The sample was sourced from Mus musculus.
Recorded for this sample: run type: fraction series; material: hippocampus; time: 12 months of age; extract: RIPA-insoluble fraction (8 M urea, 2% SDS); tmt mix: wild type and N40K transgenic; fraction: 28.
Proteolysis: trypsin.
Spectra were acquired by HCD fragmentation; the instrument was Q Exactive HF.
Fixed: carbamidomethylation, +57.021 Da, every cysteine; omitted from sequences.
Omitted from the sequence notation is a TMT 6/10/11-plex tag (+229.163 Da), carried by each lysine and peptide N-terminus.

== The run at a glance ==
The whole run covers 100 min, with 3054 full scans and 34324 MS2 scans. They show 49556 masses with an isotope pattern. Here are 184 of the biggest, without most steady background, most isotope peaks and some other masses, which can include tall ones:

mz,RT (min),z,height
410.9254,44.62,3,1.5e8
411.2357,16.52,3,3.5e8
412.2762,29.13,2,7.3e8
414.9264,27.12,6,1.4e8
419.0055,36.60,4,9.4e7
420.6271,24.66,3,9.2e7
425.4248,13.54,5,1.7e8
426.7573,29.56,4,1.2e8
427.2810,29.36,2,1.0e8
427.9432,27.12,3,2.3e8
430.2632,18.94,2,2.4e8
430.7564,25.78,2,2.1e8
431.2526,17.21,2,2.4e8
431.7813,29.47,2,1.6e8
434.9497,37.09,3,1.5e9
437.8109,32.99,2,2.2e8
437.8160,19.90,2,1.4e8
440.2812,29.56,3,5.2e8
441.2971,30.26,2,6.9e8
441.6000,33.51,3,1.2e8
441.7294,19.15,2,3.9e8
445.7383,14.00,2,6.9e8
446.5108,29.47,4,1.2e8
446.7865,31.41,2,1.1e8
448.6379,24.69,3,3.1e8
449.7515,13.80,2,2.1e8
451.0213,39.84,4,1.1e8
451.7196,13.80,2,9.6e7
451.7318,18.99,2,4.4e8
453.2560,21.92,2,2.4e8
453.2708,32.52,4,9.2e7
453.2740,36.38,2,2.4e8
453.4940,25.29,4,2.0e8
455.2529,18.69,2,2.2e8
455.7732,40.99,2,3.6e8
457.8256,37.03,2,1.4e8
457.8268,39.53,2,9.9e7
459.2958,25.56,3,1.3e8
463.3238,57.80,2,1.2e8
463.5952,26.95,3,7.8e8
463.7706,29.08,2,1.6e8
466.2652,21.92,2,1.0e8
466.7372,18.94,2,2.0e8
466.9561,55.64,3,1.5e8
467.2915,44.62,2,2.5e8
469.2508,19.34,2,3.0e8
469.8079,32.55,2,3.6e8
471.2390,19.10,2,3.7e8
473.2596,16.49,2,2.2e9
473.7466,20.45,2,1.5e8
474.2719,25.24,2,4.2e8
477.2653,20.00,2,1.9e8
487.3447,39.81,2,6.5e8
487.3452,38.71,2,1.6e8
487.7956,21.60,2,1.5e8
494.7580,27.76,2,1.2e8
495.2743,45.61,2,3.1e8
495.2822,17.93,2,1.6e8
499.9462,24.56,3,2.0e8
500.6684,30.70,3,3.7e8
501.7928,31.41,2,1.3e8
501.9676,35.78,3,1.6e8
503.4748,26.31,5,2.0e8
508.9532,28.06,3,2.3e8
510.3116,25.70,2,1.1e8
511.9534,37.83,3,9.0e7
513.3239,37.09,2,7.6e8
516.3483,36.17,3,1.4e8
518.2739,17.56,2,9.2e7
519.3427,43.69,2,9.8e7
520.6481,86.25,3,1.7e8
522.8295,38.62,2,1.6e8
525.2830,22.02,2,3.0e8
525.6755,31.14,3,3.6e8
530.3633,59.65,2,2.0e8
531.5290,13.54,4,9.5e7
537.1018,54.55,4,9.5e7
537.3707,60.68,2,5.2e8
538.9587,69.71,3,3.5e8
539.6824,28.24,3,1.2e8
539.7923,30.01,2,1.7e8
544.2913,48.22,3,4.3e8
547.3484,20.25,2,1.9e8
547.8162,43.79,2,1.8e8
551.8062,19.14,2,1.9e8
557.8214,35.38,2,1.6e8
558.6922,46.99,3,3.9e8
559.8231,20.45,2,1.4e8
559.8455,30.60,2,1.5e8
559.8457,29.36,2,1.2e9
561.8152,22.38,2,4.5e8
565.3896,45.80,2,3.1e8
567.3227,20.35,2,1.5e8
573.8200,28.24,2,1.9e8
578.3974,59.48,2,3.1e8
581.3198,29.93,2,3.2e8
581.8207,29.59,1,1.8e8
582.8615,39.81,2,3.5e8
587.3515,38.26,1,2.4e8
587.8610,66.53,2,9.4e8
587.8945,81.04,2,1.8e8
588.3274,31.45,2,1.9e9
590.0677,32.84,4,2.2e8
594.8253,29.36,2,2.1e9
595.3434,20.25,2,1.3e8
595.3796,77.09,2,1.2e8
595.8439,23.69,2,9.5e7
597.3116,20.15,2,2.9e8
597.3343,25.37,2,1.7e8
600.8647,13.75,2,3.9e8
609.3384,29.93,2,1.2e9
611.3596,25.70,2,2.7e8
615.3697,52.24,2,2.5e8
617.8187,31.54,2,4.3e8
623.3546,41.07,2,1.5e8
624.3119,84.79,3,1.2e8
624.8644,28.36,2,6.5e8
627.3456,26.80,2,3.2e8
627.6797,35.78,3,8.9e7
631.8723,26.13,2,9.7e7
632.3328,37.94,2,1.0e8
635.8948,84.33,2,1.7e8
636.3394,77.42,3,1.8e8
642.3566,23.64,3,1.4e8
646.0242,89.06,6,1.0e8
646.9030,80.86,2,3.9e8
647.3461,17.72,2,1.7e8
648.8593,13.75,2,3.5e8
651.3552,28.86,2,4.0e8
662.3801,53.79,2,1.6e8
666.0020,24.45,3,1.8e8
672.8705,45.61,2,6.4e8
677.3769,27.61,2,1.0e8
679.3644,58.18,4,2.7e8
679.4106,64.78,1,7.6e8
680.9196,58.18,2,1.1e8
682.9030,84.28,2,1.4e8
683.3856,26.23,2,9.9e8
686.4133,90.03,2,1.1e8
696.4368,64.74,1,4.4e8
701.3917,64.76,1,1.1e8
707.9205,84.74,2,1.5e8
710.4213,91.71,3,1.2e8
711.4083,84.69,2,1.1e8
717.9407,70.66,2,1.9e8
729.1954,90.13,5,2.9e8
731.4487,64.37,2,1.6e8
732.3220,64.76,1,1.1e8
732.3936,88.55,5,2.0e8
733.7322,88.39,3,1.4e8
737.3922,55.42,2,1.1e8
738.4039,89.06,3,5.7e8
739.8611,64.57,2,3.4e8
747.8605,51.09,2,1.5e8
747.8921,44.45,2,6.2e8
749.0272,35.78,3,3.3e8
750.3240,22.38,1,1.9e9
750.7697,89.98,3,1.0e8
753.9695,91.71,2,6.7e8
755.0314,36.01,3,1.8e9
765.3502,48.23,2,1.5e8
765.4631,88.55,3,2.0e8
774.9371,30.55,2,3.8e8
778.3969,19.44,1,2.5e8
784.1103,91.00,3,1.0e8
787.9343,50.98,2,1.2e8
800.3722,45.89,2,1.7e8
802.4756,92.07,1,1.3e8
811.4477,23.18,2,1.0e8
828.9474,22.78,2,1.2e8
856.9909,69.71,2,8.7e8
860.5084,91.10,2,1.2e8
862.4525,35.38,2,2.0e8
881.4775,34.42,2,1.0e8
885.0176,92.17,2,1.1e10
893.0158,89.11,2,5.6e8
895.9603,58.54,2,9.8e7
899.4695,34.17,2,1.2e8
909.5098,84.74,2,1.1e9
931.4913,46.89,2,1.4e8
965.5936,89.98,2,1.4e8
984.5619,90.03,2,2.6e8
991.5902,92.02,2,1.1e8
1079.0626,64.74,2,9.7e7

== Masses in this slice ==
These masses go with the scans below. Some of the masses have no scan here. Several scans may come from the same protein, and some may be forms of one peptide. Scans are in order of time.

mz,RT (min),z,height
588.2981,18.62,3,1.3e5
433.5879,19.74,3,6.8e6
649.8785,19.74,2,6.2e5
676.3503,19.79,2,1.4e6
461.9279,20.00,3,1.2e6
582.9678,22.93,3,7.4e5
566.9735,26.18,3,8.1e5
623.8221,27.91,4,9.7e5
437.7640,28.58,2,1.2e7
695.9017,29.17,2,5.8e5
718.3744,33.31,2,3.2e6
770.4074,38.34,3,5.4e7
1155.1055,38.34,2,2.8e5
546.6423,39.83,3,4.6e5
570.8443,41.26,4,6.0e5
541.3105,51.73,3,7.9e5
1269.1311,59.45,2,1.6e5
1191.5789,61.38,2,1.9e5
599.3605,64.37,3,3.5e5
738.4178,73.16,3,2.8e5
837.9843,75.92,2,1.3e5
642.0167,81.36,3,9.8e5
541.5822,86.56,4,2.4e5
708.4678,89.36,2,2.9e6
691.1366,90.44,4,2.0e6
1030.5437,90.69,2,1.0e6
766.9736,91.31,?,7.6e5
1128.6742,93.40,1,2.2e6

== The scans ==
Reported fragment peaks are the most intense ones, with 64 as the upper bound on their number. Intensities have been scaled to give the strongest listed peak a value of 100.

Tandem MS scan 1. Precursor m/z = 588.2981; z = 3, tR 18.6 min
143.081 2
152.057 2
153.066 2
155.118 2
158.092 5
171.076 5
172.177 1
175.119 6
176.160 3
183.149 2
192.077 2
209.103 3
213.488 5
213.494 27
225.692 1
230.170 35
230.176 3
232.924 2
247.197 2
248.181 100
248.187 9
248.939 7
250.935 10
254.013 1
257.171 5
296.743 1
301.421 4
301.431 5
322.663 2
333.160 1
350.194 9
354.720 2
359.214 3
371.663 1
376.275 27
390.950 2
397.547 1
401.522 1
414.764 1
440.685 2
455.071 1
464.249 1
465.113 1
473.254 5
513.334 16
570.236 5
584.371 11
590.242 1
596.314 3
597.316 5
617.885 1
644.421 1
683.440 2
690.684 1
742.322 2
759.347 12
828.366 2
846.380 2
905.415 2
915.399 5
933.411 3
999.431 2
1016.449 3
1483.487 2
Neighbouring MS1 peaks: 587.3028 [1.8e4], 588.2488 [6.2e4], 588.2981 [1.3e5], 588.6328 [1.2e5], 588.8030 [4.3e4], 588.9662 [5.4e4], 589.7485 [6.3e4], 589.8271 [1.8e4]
Putative peptide: ENNGDSSM(+15.99)VAHK [0.99]
Source protein: Protein phosphatase 1E (Ppm1e, Q80TL0)
Fragment matches: y1 = 376.28, y2 = 513.33, y2²⁺ = 257.17, y3 = 584.37, y4 = 683.44, b1 = 359.21, b2 = 473.25, b5 = 759.35, b6 = 846.38, b7 = 933.41, b5-NH3 = 742.32, b6-H2O = 828.37, b7-H2O = 915.40, b8-CH4SO = 1016.45, a7 = 905.42, cleaved tag = 230.17

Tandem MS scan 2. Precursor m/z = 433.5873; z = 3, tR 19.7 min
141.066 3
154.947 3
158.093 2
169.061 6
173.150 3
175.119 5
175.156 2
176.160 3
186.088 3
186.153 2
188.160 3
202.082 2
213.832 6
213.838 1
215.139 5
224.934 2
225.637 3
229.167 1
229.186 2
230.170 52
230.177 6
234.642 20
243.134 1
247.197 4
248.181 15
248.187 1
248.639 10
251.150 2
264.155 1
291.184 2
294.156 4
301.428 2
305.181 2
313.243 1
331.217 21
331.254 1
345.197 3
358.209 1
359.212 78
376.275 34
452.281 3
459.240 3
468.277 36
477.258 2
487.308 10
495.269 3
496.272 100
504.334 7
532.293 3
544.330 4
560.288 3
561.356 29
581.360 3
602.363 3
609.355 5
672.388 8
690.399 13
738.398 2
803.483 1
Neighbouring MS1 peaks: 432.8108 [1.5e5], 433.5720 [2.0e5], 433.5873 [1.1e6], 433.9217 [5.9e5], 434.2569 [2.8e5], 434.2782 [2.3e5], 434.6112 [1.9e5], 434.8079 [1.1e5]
Putative peptide: EHLEGQK [0.99]
Source protein: Zinc finger RNA-binding protein (Zfr, O88532)
Fragment matches: y1 = 376.28, y2 = 504.33, y3 = 561.36, y4 = 690.40, y5 = 803.48, b1 = 359.21, b2 = 496.27, b2²⁺ = 248.64, b3 = 609.36, b3²⁺ = 305.18, b4 = 738.40, y2-NH3 = 487.31, y3-NH3 = 544.33, y4-H2O = 672.39, a1 = 331.22, a2 = 468.28, a3 = 581.36, int(GQ-CO) = 158.09, int(GQ) = 186.09, int(LE-CO) = 215.14, int(LE) = 243.13, int(HL) = 251.15, cleaved tag = 230.17

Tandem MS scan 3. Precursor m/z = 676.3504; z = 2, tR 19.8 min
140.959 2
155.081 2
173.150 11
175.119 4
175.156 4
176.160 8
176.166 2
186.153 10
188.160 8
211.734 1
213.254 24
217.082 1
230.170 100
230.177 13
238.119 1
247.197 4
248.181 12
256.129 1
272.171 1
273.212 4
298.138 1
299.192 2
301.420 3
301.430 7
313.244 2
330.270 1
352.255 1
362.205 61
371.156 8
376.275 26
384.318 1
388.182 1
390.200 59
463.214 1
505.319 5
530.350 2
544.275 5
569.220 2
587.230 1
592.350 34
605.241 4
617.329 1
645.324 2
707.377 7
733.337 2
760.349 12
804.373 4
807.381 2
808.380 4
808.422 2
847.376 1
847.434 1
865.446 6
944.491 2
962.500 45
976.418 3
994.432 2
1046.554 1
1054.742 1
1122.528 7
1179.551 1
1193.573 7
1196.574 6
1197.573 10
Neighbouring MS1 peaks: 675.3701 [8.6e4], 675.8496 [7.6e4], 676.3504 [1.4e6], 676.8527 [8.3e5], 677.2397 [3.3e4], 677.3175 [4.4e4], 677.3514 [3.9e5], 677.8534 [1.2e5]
Putative peptide: CPGTDSEK [0.99]
Source protein: Glycylpeptide N-tetradecanoyltransferase 2 (Nmt2, O70311)
Fragment matches: y1 = 376.28, y2 = 505.32, y3 = 592.35, y4 = 707.38, y5 = 808.42, y6 = 865.45, y7 = 962.50, b1 = 390.20, b3 = 544.28, b4 = 645.32, b5 = 760.35, b6 = 847.38, b7 = 976.42, y6-H2O = 847.43, y7-H2O = 944.49, a1 = 362.21, a4 = 617.33, int(PG) = 155.08, int(TD) = 217.08, int(PGT-H2O) = 238.12, int(PGT) = 256.13, int(PGTD) = 371.16, int(PGTDSE) = 587.23, cleaved tag = 230.17

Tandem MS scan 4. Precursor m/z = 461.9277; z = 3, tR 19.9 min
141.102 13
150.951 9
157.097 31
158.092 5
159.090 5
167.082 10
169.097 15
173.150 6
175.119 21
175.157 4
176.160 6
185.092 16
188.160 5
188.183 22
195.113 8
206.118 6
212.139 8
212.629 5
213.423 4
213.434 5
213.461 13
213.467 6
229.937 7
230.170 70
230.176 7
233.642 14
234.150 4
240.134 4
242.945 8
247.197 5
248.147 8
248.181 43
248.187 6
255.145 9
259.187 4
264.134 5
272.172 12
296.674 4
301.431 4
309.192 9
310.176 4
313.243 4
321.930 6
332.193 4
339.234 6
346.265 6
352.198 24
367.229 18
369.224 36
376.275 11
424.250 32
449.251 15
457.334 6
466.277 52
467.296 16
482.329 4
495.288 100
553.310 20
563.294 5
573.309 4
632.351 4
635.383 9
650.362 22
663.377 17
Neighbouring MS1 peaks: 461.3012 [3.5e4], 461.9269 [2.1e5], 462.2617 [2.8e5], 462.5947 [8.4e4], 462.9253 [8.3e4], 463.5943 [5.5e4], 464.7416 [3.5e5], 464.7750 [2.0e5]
Putative peptide: HGAPAAPSPPPR [0.99]
Source protein: TBC1 domain family member 10B (Tbc1d10b, Q8BHL3)
Fragment matches: y1 = 175.12, y2 = 272.17, y3 = 369.22, y4 = 466.28, y4²⁺ = 233.64, y5 = 553.31, y6 = 650.36, b1 = 367.23, b2 = 424.25, b2²⁺ = 212.63, b3 = 495.29, b3²⁺ = 248.15, b4²⁺ = 296.67, b5 = 663.38, b5²⁺ = 332.19, y1-NH3 = 158.09, y2-NH3 = 255.15, y3-NH3 = 352.20, y4-NH3 = 449.25, y6-H2O = 632.35, a1 = 339.23, a3 = 467.30, a5 = 635.38, int(AP-CO) = 141.10, int(PS-CO) = 157.10, int(PS-H2O) = 167.08, int(AP) = 169.10, int(PS) = 185.09, int(PP) = 195.11, int(APA) = 240.13, cleaved tag = 230.17

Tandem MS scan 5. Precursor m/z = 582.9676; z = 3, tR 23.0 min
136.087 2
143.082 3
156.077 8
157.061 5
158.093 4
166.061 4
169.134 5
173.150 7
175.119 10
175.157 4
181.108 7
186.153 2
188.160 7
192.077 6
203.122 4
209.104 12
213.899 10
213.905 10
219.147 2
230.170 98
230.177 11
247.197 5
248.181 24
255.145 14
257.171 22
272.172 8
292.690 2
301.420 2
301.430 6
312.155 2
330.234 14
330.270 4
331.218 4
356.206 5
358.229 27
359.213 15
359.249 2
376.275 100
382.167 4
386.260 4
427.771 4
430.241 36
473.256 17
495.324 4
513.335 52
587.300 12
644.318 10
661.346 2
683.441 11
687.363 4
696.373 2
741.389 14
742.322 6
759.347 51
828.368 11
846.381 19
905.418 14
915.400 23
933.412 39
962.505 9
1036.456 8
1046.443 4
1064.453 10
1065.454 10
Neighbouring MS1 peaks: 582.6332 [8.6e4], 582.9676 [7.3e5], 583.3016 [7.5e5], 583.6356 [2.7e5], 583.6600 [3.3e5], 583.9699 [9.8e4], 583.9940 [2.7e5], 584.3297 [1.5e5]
Compared with scan 1, the neutral mass is about 15.99 Da lighter. Recurring here: scan 1's b2, b5, b6, b7, y1, y2, y2²⁺ and y4.
Putative peptide: ENNGDSSMVAHK [0.99]
Source protein: Protein phosphatase 1E (Ppm1e, Q80TL0)
Fragment matches: y1 = 376.28, y2 = 513.34, y2²⁺ = 257.17, y3²⁺ = 292.69, y4 = 683.44, b1 = 359.21, b2 = 473.26, b3 = 587.30, b4 = 644.32, b5 = 759.35, b6 = 846.38, b7 = 933.41, b8 = 1064.45, y1-NH3 = 359.25, y2-H2O = 495.32, b5-NH3 = 742.32, b6-H2O = 828.37, b7-H2O = 915.40, b8-H2O = 1046.44, a1 = 331.22, a7 = 905.42, a8 = 1036.46, int(AH-CO) = 181.11, int(AH) = 209.10, cleaved tag = 230.17, b8 M+1 = 1065.45

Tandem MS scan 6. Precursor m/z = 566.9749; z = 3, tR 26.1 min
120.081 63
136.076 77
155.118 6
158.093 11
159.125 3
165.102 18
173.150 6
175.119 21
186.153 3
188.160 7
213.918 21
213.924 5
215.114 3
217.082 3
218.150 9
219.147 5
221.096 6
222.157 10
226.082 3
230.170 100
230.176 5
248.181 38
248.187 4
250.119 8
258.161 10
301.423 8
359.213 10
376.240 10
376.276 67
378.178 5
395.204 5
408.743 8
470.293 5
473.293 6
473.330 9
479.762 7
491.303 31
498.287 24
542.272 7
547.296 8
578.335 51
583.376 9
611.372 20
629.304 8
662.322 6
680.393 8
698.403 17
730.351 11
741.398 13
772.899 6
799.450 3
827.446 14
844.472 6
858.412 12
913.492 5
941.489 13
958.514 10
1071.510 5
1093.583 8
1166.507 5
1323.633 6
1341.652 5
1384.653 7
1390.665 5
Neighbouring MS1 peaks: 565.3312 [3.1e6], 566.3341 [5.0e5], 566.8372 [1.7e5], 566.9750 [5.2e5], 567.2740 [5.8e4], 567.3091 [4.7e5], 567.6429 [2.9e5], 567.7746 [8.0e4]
Putative peptide: ERISENYSDK [0.99]
Source protein: Anion exchange protein (Slc4a4, E9Q8N8)
Fragment matches: y1 = 376.28, y2 = 491.30, y3 = 578.34, y4 = 741.40, y7 = 1071.51, b1 = 359.21, b2²⁺ = 258.16, b5 = 844.47, b6 = 958.51, b6²⁺ = 479.76, b9 = 1323.63, b9²⁺ = 662.32, y2-H2O = 473.29, b2-NH3 = 498.29, b3-NH3 = 611.37, b4-NH3 = 698.40, b5-NH3 = 827.45, b6-NH3 = 941.49, int(SE) = 217.08, imm Y = 136.08, cleaved tag = 230.17

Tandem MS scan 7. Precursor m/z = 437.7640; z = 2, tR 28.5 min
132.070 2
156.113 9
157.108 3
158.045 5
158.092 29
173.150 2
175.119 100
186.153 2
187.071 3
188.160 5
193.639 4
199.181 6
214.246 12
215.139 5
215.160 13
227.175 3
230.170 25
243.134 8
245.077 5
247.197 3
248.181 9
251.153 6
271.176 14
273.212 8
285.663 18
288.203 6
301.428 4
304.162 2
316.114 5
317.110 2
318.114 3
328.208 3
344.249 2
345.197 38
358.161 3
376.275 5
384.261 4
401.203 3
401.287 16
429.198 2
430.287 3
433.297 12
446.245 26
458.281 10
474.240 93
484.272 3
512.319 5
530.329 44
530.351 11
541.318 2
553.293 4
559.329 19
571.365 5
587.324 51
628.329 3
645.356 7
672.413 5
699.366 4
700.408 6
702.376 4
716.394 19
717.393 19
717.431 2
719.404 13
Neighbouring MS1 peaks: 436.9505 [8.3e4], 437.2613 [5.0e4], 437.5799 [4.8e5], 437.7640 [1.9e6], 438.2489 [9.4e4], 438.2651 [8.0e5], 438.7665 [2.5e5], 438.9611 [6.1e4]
Putative peptide: none found

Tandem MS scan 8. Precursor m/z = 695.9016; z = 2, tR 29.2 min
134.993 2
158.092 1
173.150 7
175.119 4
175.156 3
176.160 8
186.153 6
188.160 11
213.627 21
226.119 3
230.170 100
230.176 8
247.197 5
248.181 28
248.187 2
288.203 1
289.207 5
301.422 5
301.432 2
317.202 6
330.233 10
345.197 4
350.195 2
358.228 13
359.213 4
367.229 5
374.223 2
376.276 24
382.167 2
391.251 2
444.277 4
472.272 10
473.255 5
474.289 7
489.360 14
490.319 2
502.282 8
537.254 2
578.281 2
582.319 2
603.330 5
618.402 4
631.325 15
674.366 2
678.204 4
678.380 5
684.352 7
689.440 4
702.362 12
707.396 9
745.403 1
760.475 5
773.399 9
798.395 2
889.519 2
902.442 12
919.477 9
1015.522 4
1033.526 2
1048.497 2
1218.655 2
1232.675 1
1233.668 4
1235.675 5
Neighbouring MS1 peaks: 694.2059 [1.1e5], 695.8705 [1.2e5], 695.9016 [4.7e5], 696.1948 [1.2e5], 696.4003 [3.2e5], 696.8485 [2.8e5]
Putative peptide: SGQEAAELK [0.99]
Source protein: Pericentrin (Pcnt, P48725)
Fragment matches: y1 = 376.28, y2 = 489.36, y3 = 618.40, y4 = 689.44, y5 = 760.48, y6 = 889.52, b1 = 317.20, b2 = 374.22, b3 = 502.28, b4 = 631.33, b5 = 702.36, b6 = 773.40, b7 = 902.44, b8 = 1015.52, b5-H2O = 684.35, a1 = 289.21, a3 = 474.29, a4 = 603.33, a5 = 674.37, a6 = 745.40, cleaved tag = 230.17

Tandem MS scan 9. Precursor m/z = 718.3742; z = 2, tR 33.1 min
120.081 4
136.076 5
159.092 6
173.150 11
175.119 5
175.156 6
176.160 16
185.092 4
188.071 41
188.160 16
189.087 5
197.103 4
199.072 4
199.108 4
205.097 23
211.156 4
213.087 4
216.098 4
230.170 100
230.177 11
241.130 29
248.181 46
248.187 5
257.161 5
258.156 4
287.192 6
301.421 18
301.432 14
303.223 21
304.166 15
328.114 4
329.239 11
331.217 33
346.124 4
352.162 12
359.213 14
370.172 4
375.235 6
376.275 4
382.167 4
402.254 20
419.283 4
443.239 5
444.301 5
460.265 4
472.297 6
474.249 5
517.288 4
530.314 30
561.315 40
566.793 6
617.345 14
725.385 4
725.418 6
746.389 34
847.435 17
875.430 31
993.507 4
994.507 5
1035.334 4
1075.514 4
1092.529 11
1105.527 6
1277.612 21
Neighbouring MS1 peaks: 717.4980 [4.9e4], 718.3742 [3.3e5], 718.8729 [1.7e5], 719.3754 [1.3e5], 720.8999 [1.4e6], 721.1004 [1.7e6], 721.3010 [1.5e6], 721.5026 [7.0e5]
Putative peptide: TAQSEETRVW [0.99]
Source protein: Calcium/calmodulin-dependent protein kinase type II subunit alpha (Camk2a, P11798)
Fragment matches: y1 = 205.10, y2 = 304.17, y3 = 460.27, y4 = 561.32, y9 = 1105.53, b1 = 331.22, b2 = 402.25, b3 = 530.31, b4 = 617.35, b5 = 746.39, b6 = 875.43, b8²⁺ = 566.79, y3-NH3 = 443.24, a1 = 303.22, a6 = 847.44, int(SEE-H2O) = 328.11, int(SEE) = 346.12, imm W = 159.09, cleaved tag = 230.17

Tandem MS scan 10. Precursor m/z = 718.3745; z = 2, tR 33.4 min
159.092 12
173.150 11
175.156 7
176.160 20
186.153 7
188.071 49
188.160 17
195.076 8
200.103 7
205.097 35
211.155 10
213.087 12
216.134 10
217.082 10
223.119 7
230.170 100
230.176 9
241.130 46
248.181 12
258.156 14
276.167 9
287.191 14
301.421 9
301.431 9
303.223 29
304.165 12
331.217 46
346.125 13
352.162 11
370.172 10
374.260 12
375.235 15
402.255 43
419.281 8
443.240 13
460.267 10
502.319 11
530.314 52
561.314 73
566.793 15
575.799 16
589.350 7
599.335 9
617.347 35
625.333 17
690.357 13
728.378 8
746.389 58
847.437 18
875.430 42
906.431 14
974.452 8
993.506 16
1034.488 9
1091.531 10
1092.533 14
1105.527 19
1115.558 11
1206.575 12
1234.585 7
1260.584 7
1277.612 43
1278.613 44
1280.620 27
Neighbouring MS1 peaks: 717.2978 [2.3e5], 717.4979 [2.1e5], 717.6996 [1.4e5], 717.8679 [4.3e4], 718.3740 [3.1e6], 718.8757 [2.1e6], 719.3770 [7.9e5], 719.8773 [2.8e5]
The same precursor as scan 9 and at about the same time. The peaks in common include that scan's b5, b6, b8²⁺, y1, y2, y3, y4 and y9.
Putative peptide: TAQSEETRVW [0.99]
Source protein: Calcium/calmodulin-dependent protein kinase type II subunit alpha (Camk2a, P11798)
Fragment matches: y1 = 205.10, y2 = 304.17, y3 = 460.27, y4 = 561.31, y5 = 690.36, y7 = 906.43, y8 = 1034.49, y9 = 1105.53, b1 = 331.22, b2 = 402.26, b3 = 530.31, b4 = 617.35, b5 = 746.39, b6 = 875.43, b8²⁺ = 566.79, y3-NH3 = 443.24, b4-H2O = 599.34, b5-H2O = 728.38, b8-NH3 = 1115.56, a1 = 303.22, a2 = 374.26, a3 = 502.32, a4 = 589.35, a6 = 847.44, int(AQ) = 200.10, int(SE) = 217.08, int(TR) = 258.16, int(SEE) = 346.13, imm W = 159.09, cleaved tag = 230.17

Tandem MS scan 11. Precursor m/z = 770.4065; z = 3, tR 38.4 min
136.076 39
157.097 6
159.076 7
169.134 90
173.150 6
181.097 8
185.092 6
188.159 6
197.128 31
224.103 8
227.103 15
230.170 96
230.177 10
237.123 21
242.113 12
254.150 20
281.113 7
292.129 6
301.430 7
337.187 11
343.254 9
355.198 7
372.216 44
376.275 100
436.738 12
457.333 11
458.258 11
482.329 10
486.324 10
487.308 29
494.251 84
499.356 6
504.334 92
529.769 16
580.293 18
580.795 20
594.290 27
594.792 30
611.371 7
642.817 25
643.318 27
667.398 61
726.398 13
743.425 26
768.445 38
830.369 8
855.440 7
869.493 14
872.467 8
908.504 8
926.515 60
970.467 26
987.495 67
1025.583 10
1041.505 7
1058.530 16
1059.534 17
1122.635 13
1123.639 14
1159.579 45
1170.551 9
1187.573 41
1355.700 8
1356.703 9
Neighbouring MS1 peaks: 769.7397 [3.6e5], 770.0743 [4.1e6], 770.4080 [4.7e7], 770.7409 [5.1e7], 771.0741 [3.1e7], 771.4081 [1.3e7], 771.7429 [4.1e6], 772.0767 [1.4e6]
Putative peptide: LREDEN(+0.98)AEPVGTTYQK [0.99]
Source protein: Drebrin (Dbn1, Q9QXS6)
Fragment matches: y1 = 376.28, y2 = 504.33, y3 = 667.40, y4 = 768.45, y5 = 869.49, y6 = 926.52, y7 = 1025.58, y8 = 1122.64, b1 = 343.25, b2 = 499.36, b4 = 743.43, b4²⁺ = 372.22, b5 = 872.47, b5²⁺ = 436.74, b6 = 987.50, b6²⁺ = 494.25, b7 = 1058.53, b7²⁺ = 529.77, b8 = 1187.57, b8²⁺ = 594.29, b9²⁺ = 642.82, y2-H2O = 486.32, y2-NH3 = 487.31, y6-H2O = 908.50, b2-NH3 = 482.33, b3-NH3 = 611.37, b4-NH3 = 726.40, b5-NH3 = 855.44, b6-NH3 = 970.47, b7-NH3 = 1041.51, b8-NH3 = 1170.55, a8 = 1159.58, int(VG) = 157.10, int(GT) = 159.08, int(PV-CO) = 169.13, int(PV) = 197.13, int(EP) = 227.10, int(PVG) = 254.15, int(YQ) = 292.13, int(PVGT) = 355.20, imm Y = 136.08, cleaved tag = 230.17, b8²⁺ M+1 = 594.79, b9²⁺ M+1 = 643.32, b7 M+1 = 1059.53, y8 M+1 = 1123.64

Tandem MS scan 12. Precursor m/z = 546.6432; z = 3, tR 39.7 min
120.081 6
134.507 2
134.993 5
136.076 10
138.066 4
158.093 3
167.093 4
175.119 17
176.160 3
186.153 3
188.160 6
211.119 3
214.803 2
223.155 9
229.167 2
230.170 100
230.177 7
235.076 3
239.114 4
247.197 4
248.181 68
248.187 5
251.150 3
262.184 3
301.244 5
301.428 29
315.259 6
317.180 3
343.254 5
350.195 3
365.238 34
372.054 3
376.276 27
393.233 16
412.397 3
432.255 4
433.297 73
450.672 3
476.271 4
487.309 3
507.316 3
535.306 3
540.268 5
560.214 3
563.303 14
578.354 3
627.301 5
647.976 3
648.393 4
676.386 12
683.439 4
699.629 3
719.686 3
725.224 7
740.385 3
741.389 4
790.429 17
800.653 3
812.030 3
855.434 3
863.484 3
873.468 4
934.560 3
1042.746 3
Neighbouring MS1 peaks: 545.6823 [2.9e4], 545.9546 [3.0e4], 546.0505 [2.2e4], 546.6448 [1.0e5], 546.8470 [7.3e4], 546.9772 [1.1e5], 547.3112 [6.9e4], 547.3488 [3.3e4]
Putative peptide: YM(+15.99)SINTHLGK [0.99]
Source protein: Casein kinase I isoform gamma-2 (Csnk1g2, Q8BVP5) (or a close relative)
Fragment matches: y1 = 376.28, y2 = 433.30, y4 = 683.44, b1 = 393.23, b2 = 540.27, b3 = 627.30, b4 = 740.39, b2-CH4SO = 476.27, b3-CH4SO = 563.30, b4-CH4SO = 676.39, b5-CH4SO = 790.43, a1 = 365.24, imm Y = 136.08, cleaved tag = 230.17

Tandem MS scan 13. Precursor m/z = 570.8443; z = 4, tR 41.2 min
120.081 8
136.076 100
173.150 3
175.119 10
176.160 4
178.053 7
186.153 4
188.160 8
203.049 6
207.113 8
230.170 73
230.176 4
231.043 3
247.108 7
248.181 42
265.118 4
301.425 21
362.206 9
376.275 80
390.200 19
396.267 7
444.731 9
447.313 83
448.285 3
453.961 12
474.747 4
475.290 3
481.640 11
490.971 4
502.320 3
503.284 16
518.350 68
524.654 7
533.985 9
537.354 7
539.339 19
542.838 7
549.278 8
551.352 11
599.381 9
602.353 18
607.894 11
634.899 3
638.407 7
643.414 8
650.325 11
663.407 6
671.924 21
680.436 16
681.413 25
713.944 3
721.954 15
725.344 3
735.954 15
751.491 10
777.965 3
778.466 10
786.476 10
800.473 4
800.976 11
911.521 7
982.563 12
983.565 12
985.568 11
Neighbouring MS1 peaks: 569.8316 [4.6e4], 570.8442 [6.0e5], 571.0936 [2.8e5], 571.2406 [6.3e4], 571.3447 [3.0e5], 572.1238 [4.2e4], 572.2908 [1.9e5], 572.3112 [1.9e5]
Putative peptide: RCVKVLAGQEYAAK [0.99]
Source protein: Calcium/calmodulin-dependent protein kinase type II subunit alpha (Camk2a, P11798)
Fragment matches: y1 = 376.28, y2 = 447.31, y3 = 518.35, y4 = 681.41, b5²⁺ = 551.35, b6²⁺ = 607.89, b7²⁺ = 643.41, b8²⁺ = 671.92, b8³⁺ = 448.29, b9²⁺ = 735.95, b9³⁺ = 490.97, b10²⁺ = 800.47, b10³⁺ = 533.99, b5-NH3²⁺ = 542.84, b6-NH3²⁺ = 599.38, b7-NH3²⁺ = 634.90, b8-NH3²⁺ = 663.41, imm Y = 136.08, cleaved tag = 230.17

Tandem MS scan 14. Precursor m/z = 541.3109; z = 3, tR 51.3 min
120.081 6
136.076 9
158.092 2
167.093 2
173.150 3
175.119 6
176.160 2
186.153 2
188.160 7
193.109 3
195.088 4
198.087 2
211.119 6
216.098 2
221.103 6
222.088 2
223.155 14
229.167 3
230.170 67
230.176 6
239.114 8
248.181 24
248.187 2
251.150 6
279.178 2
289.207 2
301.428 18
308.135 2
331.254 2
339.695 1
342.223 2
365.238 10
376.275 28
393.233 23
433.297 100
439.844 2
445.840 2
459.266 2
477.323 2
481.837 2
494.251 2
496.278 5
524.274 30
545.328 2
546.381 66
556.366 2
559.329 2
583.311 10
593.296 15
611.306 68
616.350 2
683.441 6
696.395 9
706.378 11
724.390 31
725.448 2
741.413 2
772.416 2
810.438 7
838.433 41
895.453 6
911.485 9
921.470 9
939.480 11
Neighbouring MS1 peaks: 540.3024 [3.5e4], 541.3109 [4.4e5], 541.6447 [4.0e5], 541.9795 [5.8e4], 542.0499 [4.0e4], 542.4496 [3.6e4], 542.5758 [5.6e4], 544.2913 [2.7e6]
Against scan 12, this peptide measures about 16.00 Da lighter. Recurring here: that scan's b1, y1, y2 and y4. Shifted by that mass: that scan's b2 to 524.27, b3 to 611.31, b4 to 724.39.
Putative peptide: YMSINTHLGK [0.99]
Source protein: Casein kinase I isoform gamma-2 (Csnk1g2, Q8BVP5) (or a close relative)
Fragment matches: y1 = 376.28, y2 = 433.30, y3 = 546.38, y4 = 683.44, y4²⁺ = 342.22, b1 = 393.23, b2 = 524.27, b3 = 611.31, b4 = 724.39, b5 = 838.43, b6 = 939.48, b3-H2O = 593.30, b4-H2O = 706.38, b6-H2O = 921.47, a1 = 365.24, a2 = 496.28, a3 = 583.31, a4 = 696.40, a5 = 810.44, a6 = 911.49, int(NT-H2O) = 198.09, int(TH-CO) = 211.12, int(NT) = 216.10, int(TH-H2O) = 221.10, int(HL-CO) = 223.16, int(TH) = 239.11, int(HL) = 251.15, imm Y = 136.08, cleaved tag = 230.17

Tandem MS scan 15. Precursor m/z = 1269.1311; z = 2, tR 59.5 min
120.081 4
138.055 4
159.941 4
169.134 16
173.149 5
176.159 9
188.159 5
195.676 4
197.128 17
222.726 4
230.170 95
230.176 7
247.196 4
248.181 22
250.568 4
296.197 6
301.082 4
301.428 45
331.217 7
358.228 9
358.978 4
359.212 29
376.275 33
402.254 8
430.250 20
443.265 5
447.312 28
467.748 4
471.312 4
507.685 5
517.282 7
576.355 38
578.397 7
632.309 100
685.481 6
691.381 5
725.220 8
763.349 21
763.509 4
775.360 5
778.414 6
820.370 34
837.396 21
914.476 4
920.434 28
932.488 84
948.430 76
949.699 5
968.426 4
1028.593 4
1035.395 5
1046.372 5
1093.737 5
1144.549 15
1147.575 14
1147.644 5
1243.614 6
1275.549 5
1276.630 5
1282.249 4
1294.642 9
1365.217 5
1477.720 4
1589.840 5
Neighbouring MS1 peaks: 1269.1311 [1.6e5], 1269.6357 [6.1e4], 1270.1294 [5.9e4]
Putative peptide: EASDMGQPVVFSQPGSDEAK [0.99]
Source protein: Iron-sulfur cluster transfer protein NUBPL (Nubpl, Q9CWD8)
Fragment matches: y1 = 376.28, y2 = 447.31, y3 = 576.36, y4 = 691.38, y5 = 778.41, y7 = 932.49, y9 = 1147.58, y10 = 1294.64, y13 = 1589.84, b1 = 359.21, b2 = 430.25, b3 = 517.28, b4 = 632.31, b5 = 763.35, b6 = 820.37, b7 = 948.43, b9 = 1144.55, b10 = 1243.61, b12 = 1477.72, y7-H2O = 914.48, y10-H2O = 1276.63, a1 = 331.22, a2 = 402.25, a7 = 920.43, int(PV-CO) = 169.13, int(PV) = 197.13, int(PVV) = 296.20, int(PVVF) = 443.27, imm F = 120.08, cleaved tag = 230.17

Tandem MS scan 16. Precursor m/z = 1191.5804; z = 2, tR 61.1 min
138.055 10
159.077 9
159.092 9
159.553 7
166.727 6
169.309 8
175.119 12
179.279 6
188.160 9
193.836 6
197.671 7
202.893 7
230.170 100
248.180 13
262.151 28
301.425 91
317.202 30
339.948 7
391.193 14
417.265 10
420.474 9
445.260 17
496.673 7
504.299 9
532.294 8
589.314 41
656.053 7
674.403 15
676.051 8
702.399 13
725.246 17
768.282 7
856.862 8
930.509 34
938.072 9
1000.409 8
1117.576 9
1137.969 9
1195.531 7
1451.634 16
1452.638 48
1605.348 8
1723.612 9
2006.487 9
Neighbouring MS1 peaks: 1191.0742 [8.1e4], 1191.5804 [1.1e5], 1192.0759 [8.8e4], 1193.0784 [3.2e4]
Putative peptide: SQSGILDGEAATWSATGEESR picked at isotope +1 [0.90]
Source protein: Tuberin (Tsc2, Q61037)
Fragment matches: y1 = 175.12, y2 = 262.15, y3 = 391.19, y14 = 1451.63, b1 = 317.20, b2 = 445.26, b3 = 532.29, b4 = 589.31, b5 = 702.40, b7 = 930.51, a2 = 417.27, a3 = 504.30, a5 = 674.40, imm W = 159.09, cleaved tag = 230.17, y14 M+1 = 1452.64

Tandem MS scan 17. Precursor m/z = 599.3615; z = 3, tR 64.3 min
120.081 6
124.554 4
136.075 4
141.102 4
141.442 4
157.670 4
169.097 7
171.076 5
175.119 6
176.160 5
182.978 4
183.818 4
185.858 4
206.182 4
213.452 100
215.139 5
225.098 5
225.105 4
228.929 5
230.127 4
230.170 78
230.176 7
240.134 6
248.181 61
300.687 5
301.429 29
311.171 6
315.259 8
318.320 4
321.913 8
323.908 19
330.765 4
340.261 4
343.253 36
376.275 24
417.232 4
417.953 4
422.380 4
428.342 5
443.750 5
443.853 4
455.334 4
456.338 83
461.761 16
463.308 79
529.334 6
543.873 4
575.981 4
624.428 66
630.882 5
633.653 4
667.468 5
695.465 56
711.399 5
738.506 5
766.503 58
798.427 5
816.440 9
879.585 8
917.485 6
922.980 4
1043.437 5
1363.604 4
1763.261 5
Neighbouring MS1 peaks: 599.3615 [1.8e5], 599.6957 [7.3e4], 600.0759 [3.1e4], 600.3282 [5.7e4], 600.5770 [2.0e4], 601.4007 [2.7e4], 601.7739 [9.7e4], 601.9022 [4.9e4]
Putative peptide: LLPAAALTSEHSK [0.99]
Source protein: E3 ubiquitin-protein ligase RBBP6 (Rbbp6, P97868)
Fragment matches: y1 = 376.28, y2 = 463.31, y3²⁺ = 300.69, y5 = 816.44, y6 = 917.49, b1 = 343.25, b2 = 456.34, b4 = 624.43, b5 = 695.47, b6 = 766.50, b7 = 879.59, y4-H2O = 711.40, y5-H2O = 798.43, a1 = 315.26, a2 = 428.34, a5 = 667.47, a6 = 738.51, int(PA-CO) = 141.10, int(PA) = 169.10, int(LT) = 215.14, int(HS) = 225.10, int(PAA) = 240.13, int(PAAA) = 311.17, cleaved tag = 230.17

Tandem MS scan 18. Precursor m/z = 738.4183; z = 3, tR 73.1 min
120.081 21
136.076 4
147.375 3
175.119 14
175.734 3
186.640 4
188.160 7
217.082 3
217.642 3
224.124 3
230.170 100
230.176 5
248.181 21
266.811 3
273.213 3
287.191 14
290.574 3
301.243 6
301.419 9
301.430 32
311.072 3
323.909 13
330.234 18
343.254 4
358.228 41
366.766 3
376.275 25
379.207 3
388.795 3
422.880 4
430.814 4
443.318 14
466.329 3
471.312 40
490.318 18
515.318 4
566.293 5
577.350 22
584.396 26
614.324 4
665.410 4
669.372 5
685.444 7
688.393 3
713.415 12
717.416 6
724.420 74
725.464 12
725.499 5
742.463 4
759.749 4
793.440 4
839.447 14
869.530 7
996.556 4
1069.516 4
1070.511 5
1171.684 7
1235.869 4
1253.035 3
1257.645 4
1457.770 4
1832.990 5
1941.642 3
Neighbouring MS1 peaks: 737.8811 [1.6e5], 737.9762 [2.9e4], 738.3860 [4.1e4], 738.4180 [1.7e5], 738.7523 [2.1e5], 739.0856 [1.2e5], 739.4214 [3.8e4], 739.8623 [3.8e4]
Putative peptide: GAILTTM(+15.99)LATRN(+0.98)FSGGK [0.90]
Source protein: Calcium/calmodulin-dependent protein kinase type II subunit alpha (Camk2a, P11798)
Fragment matches: y1 = 376.28, y3 = 490.32, y4 = 577.35, y5 = 724.42, y6 = 839.45, b1 = 287.19, b2 = 358.23, b3 = 471.31, b4 = 584.40, b5 = 685.44, b7-CH4SO = 869.53, a2 = 330.23, a3 = 443.32, imm F = 120.08, cleaved tag = 230.17

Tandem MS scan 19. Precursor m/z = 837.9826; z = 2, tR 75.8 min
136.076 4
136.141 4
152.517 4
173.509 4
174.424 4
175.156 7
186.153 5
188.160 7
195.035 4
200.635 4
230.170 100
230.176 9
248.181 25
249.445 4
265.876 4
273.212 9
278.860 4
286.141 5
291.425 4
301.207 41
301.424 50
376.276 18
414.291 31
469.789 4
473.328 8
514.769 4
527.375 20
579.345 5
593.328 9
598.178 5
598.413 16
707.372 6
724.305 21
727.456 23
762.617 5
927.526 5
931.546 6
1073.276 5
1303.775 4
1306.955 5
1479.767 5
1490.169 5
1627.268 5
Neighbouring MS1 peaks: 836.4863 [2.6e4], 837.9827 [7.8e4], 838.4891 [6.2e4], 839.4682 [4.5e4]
Putative peptide: ALLAEIQNGCK [0.99]
Source protein: Protein phosphatase 1 regulatory subunit 37 (Ppp1r37, Q8BKR5)
Fragment matches: y1 = 376.28, y3 = 593.33, y4 = 707.37, b1 = 301.21, b2 = 414.29, b3 = 527.38, b4 = 598.41, b5 = 727.46, a1 = 273.21, cleaved tag = 230.17

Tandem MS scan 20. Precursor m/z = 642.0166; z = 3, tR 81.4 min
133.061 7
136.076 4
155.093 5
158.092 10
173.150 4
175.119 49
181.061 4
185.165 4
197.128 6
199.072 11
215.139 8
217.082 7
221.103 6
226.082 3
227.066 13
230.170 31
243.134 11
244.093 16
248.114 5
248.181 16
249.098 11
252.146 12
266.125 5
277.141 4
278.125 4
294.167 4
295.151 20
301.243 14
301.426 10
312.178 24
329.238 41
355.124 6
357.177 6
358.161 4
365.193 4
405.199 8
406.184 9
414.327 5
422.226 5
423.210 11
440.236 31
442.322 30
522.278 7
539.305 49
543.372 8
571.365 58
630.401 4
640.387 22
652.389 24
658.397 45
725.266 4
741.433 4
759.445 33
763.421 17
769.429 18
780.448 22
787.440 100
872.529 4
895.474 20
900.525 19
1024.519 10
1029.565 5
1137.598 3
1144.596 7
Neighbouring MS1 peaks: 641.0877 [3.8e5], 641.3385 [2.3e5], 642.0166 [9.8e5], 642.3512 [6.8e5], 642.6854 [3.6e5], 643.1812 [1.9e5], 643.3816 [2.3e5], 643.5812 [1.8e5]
Putative peptide: VLESELEDQLVQHR [0.99]
Source protein: Pericentrin (Pcnt, P48725)
Fragment matches: y1 = 175.12, y2 = 312.18, y3 = 440.24, y4 = 539.31, y5 = 652.39, y6 = 780.45, y7 = 895.47, y8 = 1024.52, y9 = 1137.60, b1 = 329.24, b2 = 442.32, b3 = 571.37, b4 = 658.40, b5 = 787.44, b6 = 900.53, b7 = 1029.57, b8 = 1144.60, y1-NH3 = 158.09, y2-H2O = 294.17, y2-NH3 = 295.15, y3-H2O = 422.23, y3-NH3 = 423.21, y4-NH3 = 522.28, y6-NH3 = 763.42, b4-H2O = 640.39, b5-H2O = 769.43, a1 = 301.24, a2 = 414.33, a3 = 543.37, a4 = 630.40, a5 = 759.45, a6 = 872.53, int(ES-H2O) = 199.07, int(LE-CO) = 215.14, int(ES) = 217.08, int(LE) = 243.13, int(DQ) = 244.09, int(QH) = 266.13, int(DQL) = 357.18, int(LED) = 358.16, int(VQH) = 365.19, cleaved tag = 230.17

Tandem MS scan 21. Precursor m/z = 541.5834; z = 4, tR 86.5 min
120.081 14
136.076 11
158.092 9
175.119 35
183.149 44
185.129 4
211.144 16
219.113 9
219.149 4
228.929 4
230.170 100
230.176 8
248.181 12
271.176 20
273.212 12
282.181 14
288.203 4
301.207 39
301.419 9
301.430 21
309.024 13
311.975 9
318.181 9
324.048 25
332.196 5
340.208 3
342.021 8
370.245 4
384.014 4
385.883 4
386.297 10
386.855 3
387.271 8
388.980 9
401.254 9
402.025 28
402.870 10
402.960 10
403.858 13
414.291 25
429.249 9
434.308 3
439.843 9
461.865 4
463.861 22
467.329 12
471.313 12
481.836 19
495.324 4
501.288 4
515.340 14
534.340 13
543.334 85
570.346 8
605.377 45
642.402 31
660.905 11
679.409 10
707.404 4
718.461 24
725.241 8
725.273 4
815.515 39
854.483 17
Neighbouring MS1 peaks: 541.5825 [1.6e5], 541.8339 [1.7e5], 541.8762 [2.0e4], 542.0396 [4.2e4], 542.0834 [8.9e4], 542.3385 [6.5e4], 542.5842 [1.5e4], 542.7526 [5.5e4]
Putative peptide: ALEVPDKHPLAFVIR [0.99]
Source protein: Large ribosomal subunit protein uL30-like 1 (Rpl7l1, Q9D8M4)
Fragment matches: y1 = 175.12, y2 = 288.20, y3 = 387.27, y4 = 534.34, y5 = 605.38, y6 = 718.46, y7 = 815.52, b1 = 301.21, b2 = 414.29, b3 = 543.33, b4 = 642.40, b6 = 854.48, y1-NH3 = 158.09, y2-NH3 = 271.18, y3-NH3 = 370.25, a1 = 273.21, a2 = 386.30, a3 = 515.34, int(PL-CO) = 183.15, int(LA) = 185.13, int(PL) = 211.14, int(AF) = 219.11, int(PLA) = 282.18, int(AFV) = 318.18, int(LAF) = 332.20, int(PLAF) = 429.25, int(KH-CO) = 467.33, int(KH) = 495.32, int(PDK) = 570.35, int(PDKH) = 707.40, imm F = 120.08, cleaved tag = 230.17

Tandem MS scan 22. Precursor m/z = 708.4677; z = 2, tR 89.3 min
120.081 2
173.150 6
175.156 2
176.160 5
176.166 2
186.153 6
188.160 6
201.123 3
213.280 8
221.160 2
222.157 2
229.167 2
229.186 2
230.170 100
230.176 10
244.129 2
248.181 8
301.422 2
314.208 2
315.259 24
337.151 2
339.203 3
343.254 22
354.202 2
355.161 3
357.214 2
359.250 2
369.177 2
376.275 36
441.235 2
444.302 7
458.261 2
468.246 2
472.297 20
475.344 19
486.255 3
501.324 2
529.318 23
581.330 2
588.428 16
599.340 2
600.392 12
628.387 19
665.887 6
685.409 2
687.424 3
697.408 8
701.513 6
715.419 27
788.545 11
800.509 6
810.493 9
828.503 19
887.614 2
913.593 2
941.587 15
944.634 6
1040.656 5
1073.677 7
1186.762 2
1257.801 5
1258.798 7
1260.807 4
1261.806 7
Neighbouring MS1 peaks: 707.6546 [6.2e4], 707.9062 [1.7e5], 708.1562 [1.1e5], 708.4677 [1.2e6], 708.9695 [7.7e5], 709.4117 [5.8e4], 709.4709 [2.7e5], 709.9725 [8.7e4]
Putative peptide: IEGVSLLVK [0.99]
Source protein: Large ribosomal subunit protein uL30-like 1 (Rpl7l1, Q9D8M4)
Fragment matches: y1 = 376.28, y2 = 475.34, y3 = 588.43, y4 = 701.51, y5 = 788.55, y6 = 887.61, y7 = 944.63, y8 = 1073.68, b1 = 343.25, b2 = 472.30, b3 = 529.32, b4 = 628.39, b5 = 715.42, b6 = 828.50, b7 = 941.59, b8 = 1040.66, y1-NH3 = 359.25, b5-H2O = 697.41, b6-H2O = 810.49, a1 = 315.26, a3 = 501.32, a4 = 600.39, a5 = 687.42, a6 = 800.51, a7 = 913.59, int(SL) = 201.12, int(GVS) = 244.13, int(SLL) = 314.21, int(GVSL) = 357.21, cleaved tag = 230.17

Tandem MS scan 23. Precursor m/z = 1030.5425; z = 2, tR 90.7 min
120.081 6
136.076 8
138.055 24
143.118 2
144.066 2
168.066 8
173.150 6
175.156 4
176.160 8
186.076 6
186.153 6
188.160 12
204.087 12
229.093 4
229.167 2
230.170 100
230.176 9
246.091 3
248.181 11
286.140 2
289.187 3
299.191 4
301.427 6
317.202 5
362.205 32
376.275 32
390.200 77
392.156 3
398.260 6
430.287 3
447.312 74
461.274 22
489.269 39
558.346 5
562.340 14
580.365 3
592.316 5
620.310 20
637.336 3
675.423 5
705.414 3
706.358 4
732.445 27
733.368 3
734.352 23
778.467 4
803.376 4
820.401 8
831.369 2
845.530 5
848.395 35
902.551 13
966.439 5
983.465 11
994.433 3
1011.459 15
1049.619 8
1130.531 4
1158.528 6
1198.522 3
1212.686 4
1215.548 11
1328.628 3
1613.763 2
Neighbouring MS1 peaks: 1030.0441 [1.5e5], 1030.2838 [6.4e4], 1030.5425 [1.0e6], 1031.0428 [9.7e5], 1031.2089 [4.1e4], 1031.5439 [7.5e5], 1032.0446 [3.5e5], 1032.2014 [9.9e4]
Putative peptide: CVMNNYFGIGLDAK [0.99]
Source protein: Diacylglycerol kinase delta (Dgkd, E9PUQ8) (or a close relative)
Fragment matches: y1 = 376.28, y2 = 447.31, y3 = 562.34, y4 = 675.42, y5 = 732.45, y6 = 845.53, y7 = 902.55, y8 = 1049.62, y9 = 1212.69, b1 = 390.20, b2 = 489.27, b3 = 620.31, b4 = 734.35, b5 = 848.40, b6 = 1011.46, b7 = 1158.53, b8 = 1215.55, b9 = 1328.63, b12 = 1613.76, y2-NH3 = 430.29, b5-NH3 = 831.37, b6-NH3 = 994.43, b8-NH3 = 1198.52, a1 = 362.21, a2 = 461.27, a3 = 592.32, a4 = 706.36, a5 = 820.40, a6 = 983.47, a7 = 1130.53, int(NN) = 229.09, int(MN) = 246.09, int(GLD) = 286.14, int(NNY) = 392.16, imm F = 120.08, imm Y = 136.08, cleaved tag = 230.17

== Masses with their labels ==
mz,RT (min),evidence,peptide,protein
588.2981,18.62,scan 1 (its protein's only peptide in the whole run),ENNGDSSM(+15.99)VAHK,Ppm1e (rests on one peptide)
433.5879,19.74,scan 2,EHLEGQK,Zfr
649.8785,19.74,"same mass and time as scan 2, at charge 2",EHLEGQK,Zfr
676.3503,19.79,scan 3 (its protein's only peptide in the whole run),CPGTDSEK,Nmt2 (rests on one peptide)
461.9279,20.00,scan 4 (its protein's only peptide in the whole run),HGAPAAPSPPPR,Tbc1d10b (rests on one peptide)
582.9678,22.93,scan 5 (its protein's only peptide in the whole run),ENNGDSSMVAHK,Ppm1e (rests on one peptide)
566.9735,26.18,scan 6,ERISENYSDK,Slc4a4
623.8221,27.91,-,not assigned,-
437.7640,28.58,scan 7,not assigned,-
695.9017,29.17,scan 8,SGQEAAELK,Pcnt
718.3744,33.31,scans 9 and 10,TAQSEETRVW,Camk2a
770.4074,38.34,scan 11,LREDEN(+0.98)AEPVGTTYQK,Dbn1
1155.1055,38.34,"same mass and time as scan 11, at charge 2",LREDEN(+0.98)AEPVGTTYQK,Dbn1
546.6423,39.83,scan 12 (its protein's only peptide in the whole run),YM(+15.99)SINTHLGK,Csnk1g2 (or a close relative) (rests on one peptide)
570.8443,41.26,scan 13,RCVKVLAGQEYAAK,Camk2a
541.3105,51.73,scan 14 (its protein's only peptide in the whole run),YMSINTHLGK,Csnk1g2 (or a close relative) (rests on one peptide)
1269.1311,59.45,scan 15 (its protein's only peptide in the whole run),EASDMGQPVVFSQPGSDEAK,Nubpl (rests on one peptide)
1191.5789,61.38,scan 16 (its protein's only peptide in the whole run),SQSGILDGEAATWSATGEESR picked at isotope +1,Tsc2 (rests on one peptide)
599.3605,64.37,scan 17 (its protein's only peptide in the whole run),LLPAAALTSEHSK,Rbbp6 (rests on one peptide)
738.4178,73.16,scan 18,GAILTTM(+15.99)LATRN(+0.98)FSGGK,Camk2a
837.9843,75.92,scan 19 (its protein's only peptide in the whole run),ALLAEIQNGCK,Ppp1r37 (rests on one peptide)
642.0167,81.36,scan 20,VLESELEDQLVQHR,Pcnt
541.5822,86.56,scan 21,ALEVPDKHPLAFVIR,Rpl7l1
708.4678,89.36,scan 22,IEGVSLLVK,Rpl7l1
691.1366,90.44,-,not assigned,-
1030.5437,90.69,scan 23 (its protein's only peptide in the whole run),CVMNNYFGIGLDAK,Dgkd (or a close relative) (rests on one peptide)
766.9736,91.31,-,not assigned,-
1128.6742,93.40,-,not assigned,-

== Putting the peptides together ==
- Scans 8 and 20: 2 peptides of Pericentrin (Pcnt, P48725). These scans cover residues 194-202 and 1215-1228 of its 2898 residues.
- Scans 9, 10, 13 and 18: 3 peptides of Calcium/calmodulin-dependent protein kinase type II subunit alpha (Camk2a, P11798). These scans cover residues 29-42, 301-317 and 446-455 of its 478 residues.
- Scans 21 and 22: 2 peptides of Large ribosomal subunit protein uL30-like 1 (Rpl7l1, Q9D8M4). These scans cover residues 78-92 and 96-104 of its 246 residues.